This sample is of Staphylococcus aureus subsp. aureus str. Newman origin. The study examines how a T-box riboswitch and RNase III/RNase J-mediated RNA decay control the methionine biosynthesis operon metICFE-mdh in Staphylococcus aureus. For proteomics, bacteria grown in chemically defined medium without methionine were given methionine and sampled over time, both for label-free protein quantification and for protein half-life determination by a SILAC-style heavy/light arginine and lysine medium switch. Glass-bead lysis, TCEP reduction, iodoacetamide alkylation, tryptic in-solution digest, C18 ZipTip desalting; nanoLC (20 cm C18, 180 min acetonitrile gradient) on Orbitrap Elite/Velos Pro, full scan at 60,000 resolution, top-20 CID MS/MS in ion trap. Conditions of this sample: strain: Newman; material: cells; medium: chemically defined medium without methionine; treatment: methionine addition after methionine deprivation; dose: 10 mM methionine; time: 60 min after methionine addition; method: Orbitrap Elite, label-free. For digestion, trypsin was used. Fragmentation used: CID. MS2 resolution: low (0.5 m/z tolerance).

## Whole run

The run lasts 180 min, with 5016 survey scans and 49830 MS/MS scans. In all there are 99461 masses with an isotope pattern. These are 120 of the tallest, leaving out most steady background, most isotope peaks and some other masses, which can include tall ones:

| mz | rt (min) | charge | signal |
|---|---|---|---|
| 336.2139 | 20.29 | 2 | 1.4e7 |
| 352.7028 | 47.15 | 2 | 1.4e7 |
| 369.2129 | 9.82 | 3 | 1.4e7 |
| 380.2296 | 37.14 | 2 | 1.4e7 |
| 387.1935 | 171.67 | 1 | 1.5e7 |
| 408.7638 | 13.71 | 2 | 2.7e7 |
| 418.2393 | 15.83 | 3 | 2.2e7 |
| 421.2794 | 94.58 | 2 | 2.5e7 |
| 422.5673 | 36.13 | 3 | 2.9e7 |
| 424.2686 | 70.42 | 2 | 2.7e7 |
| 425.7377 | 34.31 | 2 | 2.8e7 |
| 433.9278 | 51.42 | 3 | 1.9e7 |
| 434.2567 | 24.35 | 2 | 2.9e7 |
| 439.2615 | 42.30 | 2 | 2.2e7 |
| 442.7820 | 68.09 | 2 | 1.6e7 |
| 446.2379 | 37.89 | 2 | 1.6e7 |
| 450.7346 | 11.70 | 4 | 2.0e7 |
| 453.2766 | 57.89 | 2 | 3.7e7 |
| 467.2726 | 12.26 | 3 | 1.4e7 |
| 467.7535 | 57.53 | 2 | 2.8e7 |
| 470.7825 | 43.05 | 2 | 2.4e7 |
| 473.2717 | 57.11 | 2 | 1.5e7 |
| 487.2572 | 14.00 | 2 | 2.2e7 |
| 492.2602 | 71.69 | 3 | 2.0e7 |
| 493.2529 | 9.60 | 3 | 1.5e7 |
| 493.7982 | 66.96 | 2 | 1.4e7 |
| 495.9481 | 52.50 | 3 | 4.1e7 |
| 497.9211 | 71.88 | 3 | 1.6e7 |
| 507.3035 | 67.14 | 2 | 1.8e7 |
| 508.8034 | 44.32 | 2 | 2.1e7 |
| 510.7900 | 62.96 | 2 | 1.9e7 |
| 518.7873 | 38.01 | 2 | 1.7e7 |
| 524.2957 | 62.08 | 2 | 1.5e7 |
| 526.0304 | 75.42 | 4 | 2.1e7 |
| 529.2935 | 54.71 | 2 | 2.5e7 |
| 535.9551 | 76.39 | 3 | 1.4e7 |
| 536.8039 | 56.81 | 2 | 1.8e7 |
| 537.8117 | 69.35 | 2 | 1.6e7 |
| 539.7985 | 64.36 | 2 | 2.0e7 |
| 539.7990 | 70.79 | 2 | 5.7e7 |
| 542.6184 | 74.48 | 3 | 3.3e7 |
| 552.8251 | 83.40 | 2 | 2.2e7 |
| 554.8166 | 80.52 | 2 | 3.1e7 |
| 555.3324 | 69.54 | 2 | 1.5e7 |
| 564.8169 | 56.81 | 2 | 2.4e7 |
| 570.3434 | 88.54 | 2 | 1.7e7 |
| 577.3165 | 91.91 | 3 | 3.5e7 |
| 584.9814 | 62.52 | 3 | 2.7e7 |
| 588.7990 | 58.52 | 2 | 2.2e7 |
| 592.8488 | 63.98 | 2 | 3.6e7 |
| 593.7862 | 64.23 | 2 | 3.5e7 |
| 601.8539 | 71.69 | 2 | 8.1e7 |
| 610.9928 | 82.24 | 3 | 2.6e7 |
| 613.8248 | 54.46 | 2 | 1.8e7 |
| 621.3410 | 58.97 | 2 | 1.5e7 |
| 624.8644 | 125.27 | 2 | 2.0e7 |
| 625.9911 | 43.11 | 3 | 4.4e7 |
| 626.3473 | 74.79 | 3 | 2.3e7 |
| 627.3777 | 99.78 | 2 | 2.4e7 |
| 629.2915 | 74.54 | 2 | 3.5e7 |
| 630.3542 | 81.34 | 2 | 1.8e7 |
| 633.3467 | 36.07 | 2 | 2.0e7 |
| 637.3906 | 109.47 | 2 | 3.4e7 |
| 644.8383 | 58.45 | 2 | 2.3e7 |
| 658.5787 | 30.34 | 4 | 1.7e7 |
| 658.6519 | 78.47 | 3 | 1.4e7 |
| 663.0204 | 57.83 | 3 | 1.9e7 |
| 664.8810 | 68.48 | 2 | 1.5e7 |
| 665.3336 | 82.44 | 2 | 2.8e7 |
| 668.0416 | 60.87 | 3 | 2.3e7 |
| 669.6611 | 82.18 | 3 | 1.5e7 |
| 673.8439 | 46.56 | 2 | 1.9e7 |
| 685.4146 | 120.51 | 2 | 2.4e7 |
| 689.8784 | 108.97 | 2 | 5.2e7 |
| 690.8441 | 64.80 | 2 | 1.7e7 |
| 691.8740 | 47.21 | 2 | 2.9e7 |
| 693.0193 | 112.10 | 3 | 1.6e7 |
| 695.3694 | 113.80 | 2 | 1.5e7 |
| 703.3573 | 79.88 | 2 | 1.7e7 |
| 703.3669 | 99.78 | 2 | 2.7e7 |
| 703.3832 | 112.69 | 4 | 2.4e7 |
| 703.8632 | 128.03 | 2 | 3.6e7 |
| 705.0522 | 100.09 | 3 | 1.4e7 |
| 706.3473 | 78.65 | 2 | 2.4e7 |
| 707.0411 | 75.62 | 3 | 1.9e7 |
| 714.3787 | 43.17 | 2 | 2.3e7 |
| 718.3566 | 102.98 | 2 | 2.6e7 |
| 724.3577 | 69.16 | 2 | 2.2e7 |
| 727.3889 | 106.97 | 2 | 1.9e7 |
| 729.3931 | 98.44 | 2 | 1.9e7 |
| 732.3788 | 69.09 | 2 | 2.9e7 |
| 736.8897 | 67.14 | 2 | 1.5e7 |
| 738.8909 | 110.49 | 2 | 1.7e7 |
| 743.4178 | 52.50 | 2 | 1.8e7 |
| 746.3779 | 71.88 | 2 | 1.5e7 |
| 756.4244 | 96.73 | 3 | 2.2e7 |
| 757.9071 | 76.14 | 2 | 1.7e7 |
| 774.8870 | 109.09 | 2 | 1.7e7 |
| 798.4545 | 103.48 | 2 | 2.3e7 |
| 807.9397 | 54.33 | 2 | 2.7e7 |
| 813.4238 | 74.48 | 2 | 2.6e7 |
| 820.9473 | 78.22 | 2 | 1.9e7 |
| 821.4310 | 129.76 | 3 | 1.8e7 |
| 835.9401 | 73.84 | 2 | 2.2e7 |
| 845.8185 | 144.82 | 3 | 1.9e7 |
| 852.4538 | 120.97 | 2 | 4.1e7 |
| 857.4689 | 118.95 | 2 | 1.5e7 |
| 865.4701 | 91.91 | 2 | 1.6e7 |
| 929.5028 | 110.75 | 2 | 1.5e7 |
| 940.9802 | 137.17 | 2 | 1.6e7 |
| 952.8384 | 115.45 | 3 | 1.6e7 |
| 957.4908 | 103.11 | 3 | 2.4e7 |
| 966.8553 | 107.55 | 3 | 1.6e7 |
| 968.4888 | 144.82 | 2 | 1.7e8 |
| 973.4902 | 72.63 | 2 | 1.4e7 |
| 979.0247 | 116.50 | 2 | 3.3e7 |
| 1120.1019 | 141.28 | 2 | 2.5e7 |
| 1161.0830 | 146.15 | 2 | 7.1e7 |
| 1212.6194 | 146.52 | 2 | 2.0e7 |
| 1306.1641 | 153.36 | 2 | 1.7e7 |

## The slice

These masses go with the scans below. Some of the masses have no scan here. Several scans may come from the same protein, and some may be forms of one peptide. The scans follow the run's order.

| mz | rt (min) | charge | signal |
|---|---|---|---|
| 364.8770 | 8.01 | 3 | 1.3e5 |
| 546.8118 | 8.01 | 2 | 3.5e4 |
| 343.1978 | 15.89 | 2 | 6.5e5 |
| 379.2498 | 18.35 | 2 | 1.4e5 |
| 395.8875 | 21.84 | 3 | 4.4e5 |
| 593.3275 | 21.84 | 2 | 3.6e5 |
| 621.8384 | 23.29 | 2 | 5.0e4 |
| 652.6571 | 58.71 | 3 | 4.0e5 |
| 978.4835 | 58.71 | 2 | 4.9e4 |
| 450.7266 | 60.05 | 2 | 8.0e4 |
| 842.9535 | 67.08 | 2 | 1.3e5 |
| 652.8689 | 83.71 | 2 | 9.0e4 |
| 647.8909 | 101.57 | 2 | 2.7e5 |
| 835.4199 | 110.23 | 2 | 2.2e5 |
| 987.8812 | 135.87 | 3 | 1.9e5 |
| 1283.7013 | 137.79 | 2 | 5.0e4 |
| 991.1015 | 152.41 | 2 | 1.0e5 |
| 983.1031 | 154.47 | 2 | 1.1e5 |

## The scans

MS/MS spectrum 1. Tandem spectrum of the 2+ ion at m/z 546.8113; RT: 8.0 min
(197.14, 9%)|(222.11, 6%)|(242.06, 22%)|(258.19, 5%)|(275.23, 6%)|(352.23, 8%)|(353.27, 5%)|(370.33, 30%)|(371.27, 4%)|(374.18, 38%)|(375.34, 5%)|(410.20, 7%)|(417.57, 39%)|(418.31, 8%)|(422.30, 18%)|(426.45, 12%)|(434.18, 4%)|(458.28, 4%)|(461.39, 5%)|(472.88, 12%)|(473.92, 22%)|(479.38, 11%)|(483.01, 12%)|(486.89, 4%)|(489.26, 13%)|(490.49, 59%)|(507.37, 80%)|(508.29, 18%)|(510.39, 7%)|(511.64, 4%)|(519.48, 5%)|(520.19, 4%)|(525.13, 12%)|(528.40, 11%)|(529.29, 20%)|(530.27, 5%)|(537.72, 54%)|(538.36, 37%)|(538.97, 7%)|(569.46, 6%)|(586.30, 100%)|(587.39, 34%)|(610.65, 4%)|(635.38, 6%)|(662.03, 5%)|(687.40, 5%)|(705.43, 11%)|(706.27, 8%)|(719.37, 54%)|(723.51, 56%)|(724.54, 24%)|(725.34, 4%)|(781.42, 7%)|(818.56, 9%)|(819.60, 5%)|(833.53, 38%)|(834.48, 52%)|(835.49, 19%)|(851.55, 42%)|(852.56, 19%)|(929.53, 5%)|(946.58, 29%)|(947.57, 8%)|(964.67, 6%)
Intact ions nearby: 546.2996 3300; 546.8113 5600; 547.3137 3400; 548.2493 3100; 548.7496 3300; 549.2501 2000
Identified fragments:
  275.23 y2 +QK
  374.18 y3 +V
  489.26 y4 +D
  586.30 y5 +P
  723.51 y6 +H
  851.55 y7 +Q
  426.45 y7²⁺
  490.49 y8²⁺ +K
  242.06 b2 +IK
  370.33 b3 +Q
  507.37 b4 +H
  719.37 b6 +PD
  818.56 b7 +V
  946.58 b8 +Q
  473.92 b8²⁺
  258.19 y2-NH3
  569.46 y5-NH3
  705.43 y6-H2O
  352.23 b3-H2O
  929.53 b8-NH3
  479.38 a4
  537.72 p-H2O²⁺
  371.27 b3 13C
  375.34 y3 13C
  508.29 b4 13C
  587.39 y5 13C
  724.54 y6 13C
  819.60 b7 13C
  852.56 y7 13C
  947.57 b8 13C
Potential peptides:
1. IKQHPDVQK 99%
From: Uncharacterized protein (NWMN_0651, A0A0H3K7G8)

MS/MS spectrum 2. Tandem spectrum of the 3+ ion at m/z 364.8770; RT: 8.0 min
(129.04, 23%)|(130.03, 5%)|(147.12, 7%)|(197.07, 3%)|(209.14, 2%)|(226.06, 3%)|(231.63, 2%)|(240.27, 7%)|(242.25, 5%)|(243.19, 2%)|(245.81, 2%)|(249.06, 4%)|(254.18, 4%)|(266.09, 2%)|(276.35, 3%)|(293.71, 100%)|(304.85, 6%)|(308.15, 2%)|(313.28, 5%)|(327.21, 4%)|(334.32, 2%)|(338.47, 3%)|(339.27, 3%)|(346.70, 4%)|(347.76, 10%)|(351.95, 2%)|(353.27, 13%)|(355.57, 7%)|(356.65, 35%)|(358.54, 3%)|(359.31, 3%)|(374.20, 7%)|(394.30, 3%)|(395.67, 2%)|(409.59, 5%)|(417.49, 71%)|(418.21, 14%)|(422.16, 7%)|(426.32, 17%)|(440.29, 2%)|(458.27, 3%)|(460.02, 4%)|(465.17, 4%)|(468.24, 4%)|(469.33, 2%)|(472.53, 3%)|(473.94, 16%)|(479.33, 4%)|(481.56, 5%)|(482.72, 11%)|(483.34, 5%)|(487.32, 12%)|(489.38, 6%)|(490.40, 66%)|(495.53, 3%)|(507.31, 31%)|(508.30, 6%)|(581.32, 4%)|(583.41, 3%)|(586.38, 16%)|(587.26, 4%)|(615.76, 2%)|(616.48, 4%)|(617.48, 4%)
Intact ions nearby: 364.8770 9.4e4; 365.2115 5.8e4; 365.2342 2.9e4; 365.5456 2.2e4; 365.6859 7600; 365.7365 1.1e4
The same neutral mass as scan 1, at another charge and at about the same time. Shared peaks include that scan's b2, b4, b8²⁺, y3, y5, y7²⁺ and y8²⁺.
Identified fragments:
  147.12 y1 +K
  374.20 y3 +VQ
  586.38 y5 +PD
  293.71 y5²⁺
  426.32 y7²⁺ +QH
  490.40 y8²⁺ +K
  242.25 b2 +IK
  507.31 b4 +QH
  473.94 b8²⁺
  129.04 y1-H2O
  417.49 y7-H2O²⁺
  353.27 b3-NH3 or y6-H2O²⁺
  508.30 b4 13C
  587.26 y5 13C
Potential peptides:
1. IKQHPDVQK 99%
From: Uncharacterized protein (NWMN_0651, A0A0H3K7G8)

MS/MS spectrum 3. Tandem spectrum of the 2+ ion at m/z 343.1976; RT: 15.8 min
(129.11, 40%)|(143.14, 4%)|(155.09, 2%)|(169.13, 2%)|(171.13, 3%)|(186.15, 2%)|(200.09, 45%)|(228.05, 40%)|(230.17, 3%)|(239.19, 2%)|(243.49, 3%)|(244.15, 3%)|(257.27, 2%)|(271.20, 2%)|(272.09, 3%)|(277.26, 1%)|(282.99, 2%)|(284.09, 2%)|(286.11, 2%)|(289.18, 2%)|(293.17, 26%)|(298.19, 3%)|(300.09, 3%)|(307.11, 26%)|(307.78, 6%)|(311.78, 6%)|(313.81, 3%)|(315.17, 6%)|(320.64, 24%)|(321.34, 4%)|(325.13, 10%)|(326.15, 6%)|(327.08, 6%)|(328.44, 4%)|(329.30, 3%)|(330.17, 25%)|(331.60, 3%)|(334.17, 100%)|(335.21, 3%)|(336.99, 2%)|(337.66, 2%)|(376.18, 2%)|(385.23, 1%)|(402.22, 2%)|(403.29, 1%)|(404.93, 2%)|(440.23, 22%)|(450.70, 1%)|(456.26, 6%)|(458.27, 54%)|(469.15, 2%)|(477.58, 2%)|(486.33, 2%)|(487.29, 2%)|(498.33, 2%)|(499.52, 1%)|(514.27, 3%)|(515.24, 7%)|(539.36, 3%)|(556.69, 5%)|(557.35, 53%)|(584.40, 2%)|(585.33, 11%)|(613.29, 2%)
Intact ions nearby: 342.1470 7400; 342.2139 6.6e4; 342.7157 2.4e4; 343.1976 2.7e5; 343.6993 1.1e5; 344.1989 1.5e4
Identified fragments:
  244.15 y2 +PK
  458.27 y4 +VD
  515.24 y5 +G
  171.13 b2 +AV
  228.05 b3 +G
  327.08 b4 +V
  539.36 b6 +DP
  129.11 y1-H2O
  440.23 y4-H2O
  143.14 a2
  200.09 a3
  334.17 p-H2O²⁺
Potential peptides:
1. AVGVDPK 95%
From: Probable acetyl-CoA acyltransferase (fadA, A0A0H3K6H3)

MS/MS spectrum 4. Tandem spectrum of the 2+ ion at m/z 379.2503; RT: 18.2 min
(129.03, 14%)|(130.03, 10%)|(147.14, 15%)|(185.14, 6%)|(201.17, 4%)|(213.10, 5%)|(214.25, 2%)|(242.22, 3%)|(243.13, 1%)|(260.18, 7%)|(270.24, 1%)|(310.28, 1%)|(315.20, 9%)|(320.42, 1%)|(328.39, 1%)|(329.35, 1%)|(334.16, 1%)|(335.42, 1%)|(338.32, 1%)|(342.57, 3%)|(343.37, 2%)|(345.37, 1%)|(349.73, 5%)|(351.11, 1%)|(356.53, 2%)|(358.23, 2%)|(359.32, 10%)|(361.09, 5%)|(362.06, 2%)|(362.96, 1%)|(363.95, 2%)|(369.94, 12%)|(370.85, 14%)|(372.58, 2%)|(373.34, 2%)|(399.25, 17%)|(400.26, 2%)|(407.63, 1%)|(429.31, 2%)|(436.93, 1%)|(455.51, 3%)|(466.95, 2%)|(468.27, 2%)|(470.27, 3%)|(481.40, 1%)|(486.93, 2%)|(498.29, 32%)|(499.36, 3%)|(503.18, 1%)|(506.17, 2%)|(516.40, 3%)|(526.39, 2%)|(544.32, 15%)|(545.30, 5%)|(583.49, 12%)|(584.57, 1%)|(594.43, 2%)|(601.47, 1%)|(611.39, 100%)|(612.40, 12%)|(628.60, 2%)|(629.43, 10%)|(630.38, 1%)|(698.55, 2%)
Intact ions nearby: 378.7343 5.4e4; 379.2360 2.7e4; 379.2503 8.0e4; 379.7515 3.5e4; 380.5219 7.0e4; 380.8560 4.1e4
Identified fragments:
  147.14 y1 +K
  260.18 y2 +I
  359.32 y3 +V
  629.43 y6 +AQA
  315.20 y6²⁺
  399.25 b4
  498.29 b5 +V
  611.39 b6 +I
  129.03 y1-H2O
  242.22 y2-H2O
  594.43 b6-NH3
  400.26 b4 13C
  499.36 b5 13C
  630.38 y6 13C
Potential peptides:
1. KAQAVIK 70%
2. none of these 30%
From: Peptide deformylase-like (GAY51_11725, A0A6B1RQP3), if the peptide is right

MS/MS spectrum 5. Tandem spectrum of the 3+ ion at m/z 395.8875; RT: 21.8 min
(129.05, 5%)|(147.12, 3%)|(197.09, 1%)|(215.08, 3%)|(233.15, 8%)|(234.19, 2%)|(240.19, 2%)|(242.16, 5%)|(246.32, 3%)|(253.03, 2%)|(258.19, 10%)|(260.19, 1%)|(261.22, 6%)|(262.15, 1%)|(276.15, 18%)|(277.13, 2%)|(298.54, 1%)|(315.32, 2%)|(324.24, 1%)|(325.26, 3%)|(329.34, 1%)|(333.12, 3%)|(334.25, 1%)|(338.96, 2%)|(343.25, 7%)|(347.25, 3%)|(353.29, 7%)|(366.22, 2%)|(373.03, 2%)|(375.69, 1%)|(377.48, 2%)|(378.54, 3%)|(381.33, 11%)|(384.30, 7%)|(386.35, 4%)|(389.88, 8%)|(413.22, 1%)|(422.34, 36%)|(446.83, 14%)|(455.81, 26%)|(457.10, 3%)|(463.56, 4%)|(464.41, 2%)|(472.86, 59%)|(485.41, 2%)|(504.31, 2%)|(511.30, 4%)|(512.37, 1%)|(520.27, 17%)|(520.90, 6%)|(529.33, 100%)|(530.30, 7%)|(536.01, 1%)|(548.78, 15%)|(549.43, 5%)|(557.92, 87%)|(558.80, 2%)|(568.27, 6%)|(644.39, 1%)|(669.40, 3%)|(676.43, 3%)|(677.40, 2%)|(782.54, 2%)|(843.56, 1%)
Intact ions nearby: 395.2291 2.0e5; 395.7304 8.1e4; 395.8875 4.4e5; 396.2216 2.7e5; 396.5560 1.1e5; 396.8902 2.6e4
Identified fragments:
  147.12 y1 +K
  276.15 y2 +E
  504.31 y4 +LD
  422.34 y7²⁺ +PNK
  472.86 y8²⁺ +T
  529.33 y9²⁺ +L
  557.92 y10²⁺ +G
  129.05 b2 +AG
  242.16 b3 +L
  343.25 b4 +T
  455.81 b9²⁺
  258.19 y2-H2O
  548.78 y10-H2O²⁺
  325.26 b4-H2O
  446.83 b9-H2O²⁺
  520.27 b10²⁺ or y9-H2O²⁺
Potential peptides:
1. AGLTPNKLDEK 99%
From: Uncharacterized protein (NWMN_0651, A0A0H3K7G8)

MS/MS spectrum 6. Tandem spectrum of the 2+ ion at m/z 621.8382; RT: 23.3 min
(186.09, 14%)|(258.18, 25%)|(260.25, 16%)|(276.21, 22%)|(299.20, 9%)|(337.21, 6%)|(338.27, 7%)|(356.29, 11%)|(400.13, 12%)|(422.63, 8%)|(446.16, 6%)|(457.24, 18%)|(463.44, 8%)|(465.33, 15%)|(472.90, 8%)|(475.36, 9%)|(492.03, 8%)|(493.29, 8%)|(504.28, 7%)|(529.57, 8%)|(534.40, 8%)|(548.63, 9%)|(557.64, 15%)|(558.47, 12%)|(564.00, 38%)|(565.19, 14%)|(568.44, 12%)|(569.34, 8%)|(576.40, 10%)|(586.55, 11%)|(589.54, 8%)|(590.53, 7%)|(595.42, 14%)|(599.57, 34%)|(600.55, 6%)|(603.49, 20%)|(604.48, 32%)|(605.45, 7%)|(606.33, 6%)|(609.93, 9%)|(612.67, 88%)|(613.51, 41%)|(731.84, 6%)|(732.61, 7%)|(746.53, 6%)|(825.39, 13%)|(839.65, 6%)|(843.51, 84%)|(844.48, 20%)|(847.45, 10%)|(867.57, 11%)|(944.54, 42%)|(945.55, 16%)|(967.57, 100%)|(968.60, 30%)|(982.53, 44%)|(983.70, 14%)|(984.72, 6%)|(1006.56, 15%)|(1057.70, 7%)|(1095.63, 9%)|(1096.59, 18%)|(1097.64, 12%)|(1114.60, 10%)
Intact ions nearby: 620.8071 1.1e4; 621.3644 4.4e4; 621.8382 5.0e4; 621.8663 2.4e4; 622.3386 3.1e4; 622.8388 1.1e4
Relative to scan 5, this peptide measures about 57.02 Da heavier. The peaks in common include scan 5's y2, y4, y8²⁺ and y9²⁺. Shifted by that mass: scan 5's b2 to 186.09, b3 to 299.20, b4 to 400.13.
Identified fragments:
  276.21 y2 +EK
  504.28 y4 +LD
  746.53 y6 +NK
  843.51 y7 +P
  944.54 y8 +T
  472.90 y8²⁺
  1057.70 y9 +L
  529.57 y9²⁺
  1114.60 y10 +G
  186.09 b2 +[Carbamidomethyl]-AG
  299.20 b3 +L
  400.13 b4 +T
  967.57 b9
  1096.59 b10 +E
  258.18 y2-H2O
  612.67 p-H2O²⁺
  844.48 y7 13C
  945.55 y8 13C
  968.60 b9 13C
Potential peptides:
1. [Carbamidomethyl]-AGLTPNKLDEK 80%
2. none of these 20%
From: Uncharacterized protein (NWMN_0651, A0A0H3K7G8), if the peptide is right

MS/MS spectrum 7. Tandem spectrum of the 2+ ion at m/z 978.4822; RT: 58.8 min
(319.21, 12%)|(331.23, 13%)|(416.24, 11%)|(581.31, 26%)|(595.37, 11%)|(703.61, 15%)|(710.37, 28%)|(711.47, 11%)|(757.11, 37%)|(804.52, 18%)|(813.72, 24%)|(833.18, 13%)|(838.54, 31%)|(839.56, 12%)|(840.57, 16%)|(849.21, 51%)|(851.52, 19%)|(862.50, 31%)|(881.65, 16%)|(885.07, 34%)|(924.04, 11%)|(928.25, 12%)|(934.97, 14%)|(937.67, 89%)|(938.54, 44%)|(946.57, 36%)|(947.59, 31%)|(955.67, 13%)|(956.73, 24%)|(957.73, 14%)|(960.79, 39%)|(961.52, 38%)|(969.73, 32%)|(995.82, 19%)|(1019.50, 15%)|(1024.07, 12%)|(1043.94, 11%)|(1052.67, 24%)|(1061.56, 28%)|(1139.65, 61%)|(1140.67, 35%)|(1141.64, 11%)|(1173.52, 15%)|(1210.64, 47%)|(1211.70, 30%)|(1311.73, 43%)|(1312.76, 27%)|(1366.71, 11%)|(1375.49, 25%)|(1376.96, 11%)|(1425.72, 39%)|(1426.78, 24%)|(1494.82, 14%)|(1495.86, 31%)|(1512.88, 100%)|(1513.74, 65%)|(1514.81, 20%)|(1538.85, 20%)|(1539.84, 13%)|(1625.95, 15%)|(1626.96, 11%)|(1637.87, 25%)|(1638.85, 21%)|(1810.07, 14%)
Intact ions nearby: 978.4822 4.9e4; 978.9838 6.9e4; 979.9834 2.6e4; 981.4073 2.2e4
Identified fragments:
  319.21 y3 +GDK
  581.31 y5 +YV
  710.37 y6 +E
  838.54 y7 +K
  937.67 y8 +V
  1052.67 y9 +D
  1139.65 y10 +S
  1210.64 y11 +A
  1311.73 y12 +T
  1425.72 y13 +N
  1512.88 y14 +S
  757.11 y14²⁺
  1625.95 y15 +I
  813.72 y15²⁺
  849.21 y16²⁺ +A
  928.25 y18²⁺ +SA
  331.23 b4
  1019.50 b11
  1538.85 b15
  1637.87 b16 +V
  1810.07 b18 +GD
  1494.82 y14-H2O
  804.52 y15-H2O²⁺
  416.24 a5
  969.73 p-H2O²⁺
  711.47 y6 13C
  839.56 y7 13C
  938.54 y8 13C
  1140.67 y10 13C
  1211.70 y11 13C
  1312.76 y12 13C
  1426.78 y13 13C
  1513.74 y14 13C
  1539.84 b15 13C
  1626.96 y15 13C
  1638.85 b16 13C
Potential peptides:
1. TSAAISNTASDVKEYVGDK 99%
From: Uncharacterized protein (NWMN_0651, A0A0H3K7G8)

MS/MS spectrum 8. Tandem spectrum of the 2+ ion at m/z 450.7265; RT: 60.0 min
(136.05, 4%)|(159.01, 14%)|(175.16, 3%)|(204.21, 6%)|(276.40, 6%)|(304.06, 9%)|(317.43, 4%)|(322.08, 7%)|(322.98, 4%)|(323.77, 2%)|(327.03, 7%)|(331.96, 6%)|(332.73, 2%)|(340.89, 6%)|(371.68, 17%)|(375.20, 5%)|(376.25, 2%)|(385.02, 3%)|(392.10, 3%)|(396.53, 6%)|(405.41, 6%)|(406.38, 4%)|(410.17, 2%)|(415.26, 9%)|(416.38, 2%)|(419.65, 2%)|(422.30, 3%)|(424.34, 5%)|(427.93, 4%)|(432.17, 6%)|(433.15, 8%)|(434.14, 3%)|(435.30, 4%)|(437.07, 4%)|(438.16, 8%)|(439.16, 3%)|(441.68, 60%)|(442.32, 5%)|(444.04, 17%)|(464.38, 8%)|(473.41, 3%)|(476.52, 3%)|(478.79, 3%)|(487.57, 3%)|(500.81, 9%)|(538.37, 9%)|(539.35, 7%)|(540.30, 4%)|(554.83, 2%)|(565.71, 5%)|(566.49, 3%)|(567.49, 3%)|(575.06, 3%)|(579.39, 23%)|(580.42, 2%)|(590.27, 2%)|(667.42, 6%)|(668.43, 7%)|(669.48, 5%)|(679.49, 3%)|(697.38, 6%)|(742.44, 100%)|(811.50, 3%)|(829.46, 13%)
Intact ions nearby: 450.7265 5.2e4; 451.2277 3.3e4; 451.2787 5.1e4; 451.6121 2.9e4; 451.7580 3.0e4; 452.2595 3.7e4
Identified fragments:
  204.21 y2 +GK
  464.38 y4 +FL
  579.39 y5 +D
  742.44 y6 +Y
  371.68 y6²⁺
  829.46 y7 +S
  415.26 y7²⁺
  159.01 b2 +AS
  697.38 b6
  811.50 y7-H2O
  304.06 b3-H2O
  441.68 p-H2O²⁺
  136.05 imm Y
  580.42 y5 13C
Potential peptides:
1. ASYDFLGK 99%
From: mevalonate kinase (mvaK1, A0A0H3KEQ1)

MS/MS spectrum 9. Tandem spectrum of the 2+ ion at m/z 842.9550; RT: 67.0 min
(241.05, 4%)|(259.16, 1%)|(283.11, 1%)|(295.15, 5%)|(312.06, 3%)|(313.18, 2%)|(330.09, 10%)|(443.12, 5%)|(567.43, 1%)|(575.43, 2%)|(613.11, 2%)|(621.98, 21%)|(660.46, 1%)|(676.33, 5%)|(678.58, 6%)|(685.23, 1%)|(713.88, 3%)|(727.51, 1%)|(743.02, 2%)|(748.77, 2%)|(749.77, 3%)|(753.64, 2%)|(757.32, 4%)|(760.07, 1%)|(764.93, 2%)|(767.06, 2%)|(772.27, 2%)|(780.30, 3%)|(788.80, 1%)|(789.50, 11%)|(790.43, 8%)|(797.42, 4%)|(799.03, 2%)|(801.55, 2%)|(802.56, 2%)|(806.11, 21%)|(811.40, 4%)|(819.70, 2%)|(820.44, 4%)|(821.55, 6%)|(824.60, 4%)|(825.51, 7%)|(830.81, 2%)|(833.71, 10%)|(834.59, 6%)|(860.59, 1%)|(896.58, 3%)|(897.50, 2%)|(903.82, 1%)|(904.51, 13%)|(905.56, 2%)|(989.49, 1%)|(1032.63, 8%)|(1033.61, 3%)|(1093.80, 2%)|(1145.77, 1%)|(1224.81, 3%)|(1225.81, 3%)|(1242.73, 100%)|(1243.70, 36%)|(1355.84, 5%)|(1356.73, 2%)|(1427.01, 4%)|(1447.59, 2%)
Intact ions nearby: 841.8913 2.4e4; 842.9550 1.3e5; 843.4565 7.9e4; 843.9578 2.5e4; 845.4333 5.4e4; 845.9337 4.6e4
Identified fragments: -
Potential peptides: no peptide assigned

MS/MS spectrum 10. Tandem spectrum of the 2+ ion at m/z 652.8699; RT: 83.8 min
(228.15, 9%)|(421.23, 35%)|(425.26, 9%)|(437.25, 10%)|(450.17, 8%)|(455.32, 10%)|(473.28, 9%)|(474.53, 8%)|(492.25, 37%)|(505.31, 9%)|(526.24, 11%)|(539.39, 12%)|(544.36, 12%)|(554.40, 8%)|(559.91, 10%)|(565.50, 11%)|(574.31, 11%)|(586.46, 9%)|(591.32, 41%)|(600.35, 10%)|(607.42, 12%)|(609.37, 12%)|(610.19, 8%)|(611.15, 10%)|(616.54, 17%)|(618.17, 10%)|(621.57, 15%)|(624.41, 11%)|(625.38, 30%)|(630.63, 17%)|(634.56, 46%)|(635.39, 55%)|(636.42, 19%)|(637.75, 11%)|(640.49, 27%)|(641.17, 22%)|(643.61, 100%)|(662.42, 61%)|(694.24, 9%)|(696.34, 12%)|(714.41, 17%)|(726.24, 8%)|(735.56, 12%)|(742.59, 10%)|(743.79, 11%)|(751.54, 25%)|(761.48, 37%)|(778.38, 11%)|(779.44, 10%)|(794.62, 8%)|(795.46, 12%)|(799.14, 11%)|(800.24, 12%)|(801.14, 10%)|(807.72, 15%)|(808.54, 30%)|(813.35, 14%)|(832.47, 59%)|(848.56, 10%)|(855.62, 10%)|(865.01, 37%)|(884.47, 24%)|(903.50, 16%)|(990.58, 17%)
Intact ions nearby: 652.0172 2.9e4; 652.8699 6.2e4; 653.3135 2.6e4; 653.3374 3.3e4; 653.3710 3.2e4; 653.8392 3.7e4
Identified fragments:
  421.23 y3 +FVR
  492.25 y4 +A
  591.32 y5 +V
  662.42 y6 +A
  761.48 y7 +V
  832.47 y8 +A
  903.50 y9 +A
  990.58 y10 +S
  539.39 y11²⁺ +S
  624.41 y13²⁺ +LG
  228.15 b3 +GLG
  473.28 b6 +SSA
  714.41 b9 +AVA
  813.35 b10 +V
  884.47 b11 +A
  574.31 y5-NH3
  526.24 b7-H2O
  625.38 b8-H2O
  696.34 b9-H2O
  795.46 b10-H2O
  643.61 p-H2O²⁺
Potential peptides:
1. GLGSSAAVAVAFVR 99%
From: mevalonate kinase (mvaK1, A0A0H3KEQ1)

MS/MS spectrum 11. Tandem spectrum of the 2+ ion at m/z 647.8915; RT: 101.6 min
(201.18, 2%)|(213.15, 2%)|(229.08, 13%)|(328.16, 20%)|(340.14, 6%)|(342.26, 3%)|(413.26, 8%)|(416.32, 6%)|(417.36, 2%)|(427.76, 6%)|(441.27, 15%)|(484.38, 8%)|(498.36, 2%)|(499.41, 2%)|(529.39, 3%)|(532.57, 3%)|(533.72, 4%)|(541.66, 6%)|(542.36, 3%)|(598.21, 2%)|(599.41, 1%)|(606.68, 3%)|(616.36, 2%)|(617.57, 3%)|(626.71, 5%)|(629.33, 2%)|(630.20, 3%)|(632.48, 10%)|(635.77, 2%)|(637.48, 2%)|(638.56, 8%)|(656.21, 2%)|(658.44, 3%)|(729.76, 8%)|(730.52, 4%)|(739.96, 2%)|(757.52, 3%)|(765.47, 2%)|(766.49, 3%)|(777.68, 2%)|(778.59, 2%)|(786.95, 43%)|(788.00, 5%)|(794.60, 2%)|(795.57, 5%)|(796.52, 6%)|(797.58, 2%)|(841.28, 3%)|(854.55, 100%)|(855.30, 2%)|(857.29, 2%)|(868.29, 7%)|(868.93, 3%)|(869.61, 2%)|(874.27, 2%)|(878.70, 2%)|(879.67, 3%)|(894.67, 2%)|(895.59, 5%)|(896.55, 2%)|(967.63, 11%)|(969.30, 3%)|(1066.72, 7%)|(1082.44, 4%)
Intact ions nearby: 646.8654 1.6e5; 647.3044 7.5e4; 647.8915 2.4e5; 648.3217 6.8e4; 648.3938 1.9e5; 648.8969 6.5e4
Identified fragments:
  416.32 y3 +QIR
  529.39 y4 +I
  658.44 y5 +E
  757.52 y6 +V
  854.55 y7 +P
  427.76 y7²⁺
  967.63 y8 +L
  484.38 y8²⁺
  1066.72 y9 +V
  229.08 b2 +VE
  328.16 b3 +V
  441.27 b4 +L
  637.48 b6 +PV
  766.49 b7 +E
  879.67 b8 +I
  201.18 a2
  413.26 a4
  638.56 p-H2O²⁺
  417.36 y3 13C
Potential peptides:
1. VEVLPVEIQIR 99%
From: Uncharacterized protein (NWMN_2405, A0A0H3KAI5)

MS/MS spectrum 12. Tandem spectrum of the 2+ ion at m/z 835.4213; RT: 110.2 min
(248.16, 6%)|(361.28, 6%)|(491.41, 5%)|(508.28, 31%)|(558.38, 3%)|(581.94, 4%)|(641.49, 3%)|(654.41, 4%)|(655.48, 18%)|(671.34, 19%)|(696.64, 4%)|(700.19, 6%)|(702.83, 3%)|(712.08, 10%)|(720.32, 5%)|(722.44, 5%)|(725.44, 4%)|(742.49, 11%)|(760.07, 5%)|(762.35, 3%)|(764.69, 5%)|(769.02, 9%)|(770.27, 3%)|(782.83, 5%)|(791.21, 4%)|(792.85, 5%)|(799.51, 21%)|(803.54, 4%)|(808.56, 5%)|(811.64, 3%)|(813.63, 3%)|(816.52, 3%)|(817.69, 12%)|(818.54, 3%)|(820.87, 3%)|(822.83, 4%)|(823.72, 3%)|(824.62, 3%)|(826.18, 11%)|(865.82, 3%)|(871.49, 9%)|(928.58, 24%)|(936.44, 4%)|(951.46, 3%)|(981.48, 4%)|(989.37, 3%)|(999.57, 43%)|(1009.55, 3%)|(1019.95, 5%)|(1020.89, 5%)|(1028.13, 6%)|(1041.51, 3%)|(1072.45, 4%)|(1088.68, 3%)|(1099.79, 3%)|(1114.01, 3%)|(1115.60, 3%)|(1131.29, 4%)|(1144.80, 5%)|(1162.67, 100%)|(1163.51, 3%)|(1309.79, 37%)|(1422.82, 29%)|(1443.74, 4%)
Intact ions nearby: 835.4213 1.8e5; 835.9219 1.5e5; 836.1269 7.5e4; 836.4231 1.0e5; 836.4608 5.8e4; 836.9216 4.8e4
Identified fragments:
  248.16 y2 +ND
  361.28 y3 +I
  508.28 y4 +F
  671.34 y5 +Y
  742.49 y6 +A
  871.49 y7 +E
  1443.74 y12
  722.44 y12²⁺
  799.51 b7
  928.58 b8 +E
  999.57 b9 +A
  1162.67 b10 +Y
  1309.79 b11 +F
  655.48 b11²⁺
  1422.82 b12 +I
  712.08 b12²⁺
  769.02 b13²⁺ +N
  654.41 y5-NH3
  725.44 y6-NH3
  1144.80 b10-H2O
  1163.51 b10 13C
Potential peptides:
1. ILTDKEVEAYFIND 99%
From: Peptide deformylase-like (GAY51_11725, A0A6B1RQP3)

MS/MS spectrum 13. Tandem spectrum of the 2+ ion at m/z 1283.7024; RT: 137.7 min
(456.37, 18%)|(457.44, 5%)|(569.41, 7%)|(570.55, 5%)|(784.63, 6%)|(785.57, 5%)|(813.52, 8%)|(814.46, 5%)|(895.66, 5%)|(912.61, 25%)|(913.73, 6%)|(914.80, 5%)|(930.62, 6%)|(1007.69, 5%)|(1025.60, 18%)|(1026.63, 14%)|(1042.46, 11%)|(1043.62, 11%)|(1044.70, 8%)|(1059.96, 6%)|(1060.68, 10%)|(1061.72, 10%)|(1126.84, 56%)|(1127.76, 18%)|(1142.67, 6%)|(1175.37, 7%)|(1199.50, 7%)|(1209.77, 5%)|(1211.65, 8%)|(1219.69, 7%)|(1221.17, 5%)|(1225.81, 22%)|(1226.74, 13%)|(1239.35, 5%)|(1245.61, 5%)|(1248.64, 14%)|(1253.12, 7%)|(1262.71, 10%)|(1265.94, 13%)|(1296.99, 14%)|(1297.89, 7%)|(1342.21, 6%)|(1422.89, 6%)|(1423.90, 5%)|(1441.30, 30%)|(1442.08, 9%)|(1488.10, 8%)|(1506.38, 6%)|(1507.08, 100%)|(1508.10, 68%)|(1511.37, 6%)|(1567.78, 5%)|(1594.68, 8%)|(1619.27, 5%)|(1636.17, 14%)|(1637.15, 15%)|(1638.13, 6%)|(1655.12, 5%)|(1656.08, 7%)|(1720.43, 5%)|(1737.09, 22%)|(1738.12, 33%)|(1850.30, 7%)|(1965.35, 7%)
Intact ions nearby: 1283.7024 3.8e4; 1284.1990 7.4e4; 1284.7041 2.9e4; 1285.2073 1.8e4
Identified fragments:
  456.37 y4
  569.41 y5 +L
  784.63 y7 +TN
  912.61 y8 +Q
  1025.60 y9 +I
  1126.84 y10 +T
  1225.81 y11 +V
  1296.99 y12 +A
  1507.08 y14 +PL
  1636.17 y15 +E
  1737.09 y16 +T
  1850.30 y17 +I
  1060.68 b9
  1655.12 b15
  895.66 y8-NH3
  1007.69 y9-H2O
  813.52 b7-NH3
  1042.46 b9-H2O
  1043.62 b9-NH3
  1422.89 b13-H2O
  457.44 y4 13C
  814.46 b7-NH3 13C
  1026.63 y9 13C
  1044.70 b9-NH3 13C
  1127.76 y10 13C
  1226.74 y11 13C
  1297.89 y12 13C
  1508.10 y14 13C
  1637.15 y15 13C
Potential peptides:
1. FVELNNITEPLAVTIQTNLPPSR 99%
From: mevalonate kinase (mvaK1, A0A0H3KEQ1)

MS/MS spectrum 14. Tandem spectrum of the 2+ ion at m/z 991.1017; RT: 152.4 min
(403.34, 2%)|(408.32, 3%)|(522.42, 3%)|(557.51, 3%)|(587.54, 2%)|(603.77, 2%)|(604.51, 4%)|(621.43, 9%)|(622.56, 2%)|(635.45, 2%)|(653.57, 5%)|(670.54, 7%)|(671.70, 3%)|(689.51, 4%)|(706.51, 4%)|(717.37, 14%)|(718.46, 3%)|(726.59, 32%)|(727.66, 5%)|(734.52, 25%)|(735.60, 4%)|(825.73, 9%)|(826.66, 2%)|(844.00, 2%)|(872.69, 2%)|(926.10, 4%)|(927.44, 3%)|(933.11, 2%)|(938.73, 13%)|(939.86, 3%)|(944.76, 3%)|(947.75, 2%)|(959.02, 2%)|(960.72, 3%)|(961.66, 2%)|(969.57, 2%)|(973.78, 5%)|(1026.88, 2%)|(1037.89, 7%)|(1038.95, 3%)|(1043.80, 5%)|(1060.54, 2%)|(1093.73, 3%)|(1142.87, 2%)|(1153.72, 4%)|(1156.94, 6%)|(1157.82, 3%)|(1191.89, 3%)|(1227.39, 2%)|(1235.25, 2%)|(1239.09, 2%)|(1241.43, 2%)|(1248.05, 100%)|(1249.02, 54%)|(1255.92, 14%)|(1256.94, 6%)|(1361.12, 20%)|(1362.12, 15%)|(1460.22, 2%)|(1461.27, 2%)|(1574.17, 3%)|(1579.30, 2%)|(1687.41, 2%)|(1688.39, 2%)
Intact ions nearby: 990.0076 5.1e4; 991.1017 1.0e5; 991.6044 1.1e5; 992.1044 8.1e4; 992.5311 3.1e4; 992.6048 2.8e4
Identified fragments:
  403.34 y3 +VER
  726.59 y6 +PLI
  825.73 y7 +V
  938.73 y8 +L
  1037.89 y9 +V
  1248.05 y11 +PI
  1361.12 y12 +L
  1574.17 y14 +NV
  1687.41 y15 +I
  408.32 b3 +FM[Oxidation]I
  522.42 b4 +N
  621.43 b5 +V
  734.52 b6 +L
  944.76 b8 +PI
  1043.80 b9 +V
  1156.94 b10 +L
  1255.92 b11 +V
  1579.30 b14 +PLI
  604.51 b5-NH3
  717.37 b6-NH3
  1026.88 b9-NH3
  706.51 a6
  622.56 b5 13C
  718.46 b6-NH3 13C
  727.66 y6 13C
  735.60 b6 13C
  826.66 y7 13C
  939.86 y8 13C
  1038.95 y9 13C
  1157.82 b10 13C
  1249.02 y11 13C
  1256.94 b11 13C
  1362.12 y12 13C
  1688.39 y15 13C
Potential peptides:
1. FM[Oxidation]INVLPIVLVPLIVER 99%
From: Uncharacterized protein (NWMN_0651, A0A0H3K7G8)

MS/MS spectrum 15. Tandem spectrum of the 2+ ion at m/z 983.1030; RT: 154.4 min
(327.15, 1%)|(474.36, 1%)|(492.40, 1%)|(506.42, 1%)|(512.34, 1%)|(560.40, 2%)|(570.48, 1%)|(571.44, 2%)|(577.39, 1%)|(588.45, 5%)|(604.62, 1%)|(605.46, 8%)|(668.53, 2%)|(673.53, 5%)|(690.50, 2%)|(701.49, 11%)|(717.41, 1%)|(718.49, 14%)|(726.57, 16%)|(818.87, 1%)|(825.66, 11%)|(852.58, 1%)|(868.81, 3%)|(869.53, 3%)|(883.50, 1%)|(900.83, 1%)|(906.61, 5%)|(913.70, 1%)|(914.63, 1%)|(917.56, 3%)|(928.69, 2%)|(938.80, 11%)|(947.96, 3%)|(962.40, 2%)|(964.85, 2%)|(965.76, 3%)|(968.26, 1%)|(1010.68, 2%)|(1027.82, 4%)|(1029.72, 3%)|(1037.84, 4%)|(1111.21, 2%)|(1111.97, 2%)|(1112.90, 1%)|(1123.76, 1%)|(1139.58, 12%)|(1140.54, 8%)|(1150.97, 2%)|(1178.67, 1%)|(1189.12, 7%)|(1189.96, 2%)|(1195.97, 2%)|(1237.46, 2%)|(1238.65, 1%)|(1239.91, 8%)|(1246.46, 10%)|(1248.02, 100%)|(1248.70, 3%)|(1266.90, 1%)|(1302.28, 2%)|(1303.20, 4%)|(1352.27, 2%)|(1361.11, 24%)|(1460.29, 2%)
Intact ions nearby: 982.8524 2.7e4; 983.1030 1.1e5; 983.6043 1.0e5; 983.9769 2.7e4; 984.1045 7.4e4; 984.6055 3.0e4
Relative to scan 14, this peptide measures about 16.00 Da lighter. Recurring here: that scan's y6, y7, y8, y9, y11 and y12. Shifted by that mass: scan 14's b5 to 605.46, b6 to 718.49, b9 to 1027.82, b11 to 1239.91.
Identified fragments:
  726.57 y6
  825.66 y7 +V
  938.80 y8 +L
  1037.84 y9 +V
  1248.02 y11 +PI
  1361.11 y12 +L
  605.46 b5
  718.49 b6 +L
  1027.82 b9 +PIV
  1239.91 b11 +LV
  588.45 b5-NH3
  701.49 b6-NH3
Potential peptides:
1. FMINVLPIVLVPLIVER 99%
From: Uncharacterized protein (NWMN_0651, A0A0H3K7G8)

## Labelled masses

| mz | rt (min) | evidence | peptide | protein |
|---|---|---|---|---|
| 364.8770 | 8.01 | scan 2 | IKQHPDVQK | Uncharacterized protein (A0A0H3K7G8) |
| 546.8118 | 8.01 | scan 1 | IKQHPDVQK | Uncharacterized protein (A0A0H3K7G8) |
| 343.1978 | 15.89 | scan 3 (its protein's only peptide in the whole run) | AVGVDPK | fadA (rests on one peptide) |
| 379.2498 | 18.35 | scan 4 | KAQAVIK (uncertain) | Peptide deformylase-like (A0A6B1RQP3), if the peptide is right |
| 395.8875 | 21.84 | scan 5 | AGLTPNKLDEK | Uncharacterized protein (A0A0H3K7G8) |
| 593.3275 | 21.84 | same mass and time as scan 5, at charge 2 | AGLTPNKLDEK | Uncharacterized protein (A0A0H3K7G8) |
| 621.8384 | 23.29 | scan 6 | [Carbamidomethyl]-AGLTPNKLDEK (uncertain) | Uncharacterized protein (A0A0H3K7G8), if the peptide is right |
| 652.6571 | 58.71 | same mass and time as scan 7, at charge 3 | TSAAISNTASDVKEYVGDK | Uncharacterized protein (A0A0H3K7G8) |
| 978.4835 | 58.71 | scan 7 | TSAAISNTASDVKEYVGDK | Uncharacterized protein (A0A0H3K7G8) |
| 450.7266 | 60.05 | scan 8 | ASYDFLGK | mvaK1 |
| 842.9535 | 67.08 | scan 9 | unlabelled | - |
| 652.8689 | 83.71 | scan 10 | GLGSSAAVAVAFVR | mvaK1 |
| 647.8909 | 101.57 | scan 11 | VEVLPVEIQIR | Uncharacterized protein (A0A0H3KAI5) |
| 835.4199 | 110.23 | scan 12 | ILTDKEVEAYFIND | Peptide deformylase-like (A0A6B1RQP3) |
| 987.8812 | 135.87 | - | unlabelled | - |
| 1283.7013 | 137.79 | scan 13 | FVELNNITEPLAVTIQTNLPPSR | mvaK1 |
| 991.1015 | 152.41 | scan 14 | FM[Oxidation]INVLPIVLVPLIVER | Uncharacterized protein (A0A0H3K7G8) |
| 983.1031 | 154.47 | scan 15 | FMINVLPIVLVPLIVER | Uncharacterized protein (A0A0H3K7G8) |

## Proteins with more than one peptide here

- Scans 1, 2, 5, 7, 14 and 15: 4 peptides of Uncharacterized protein (NWMN_0651, A0A0H3K7G8). These scans cover residues 9-25, 28-36, 48-66 and 146-156 of its 227 residues. Scan 6 may belong here too.
- Scans 8, 10 and 13: 3 peptides of mevalonate kinase (mvaK1, A0A0H3KEQ1). These scans cover residues 75-119 of its 306 residues.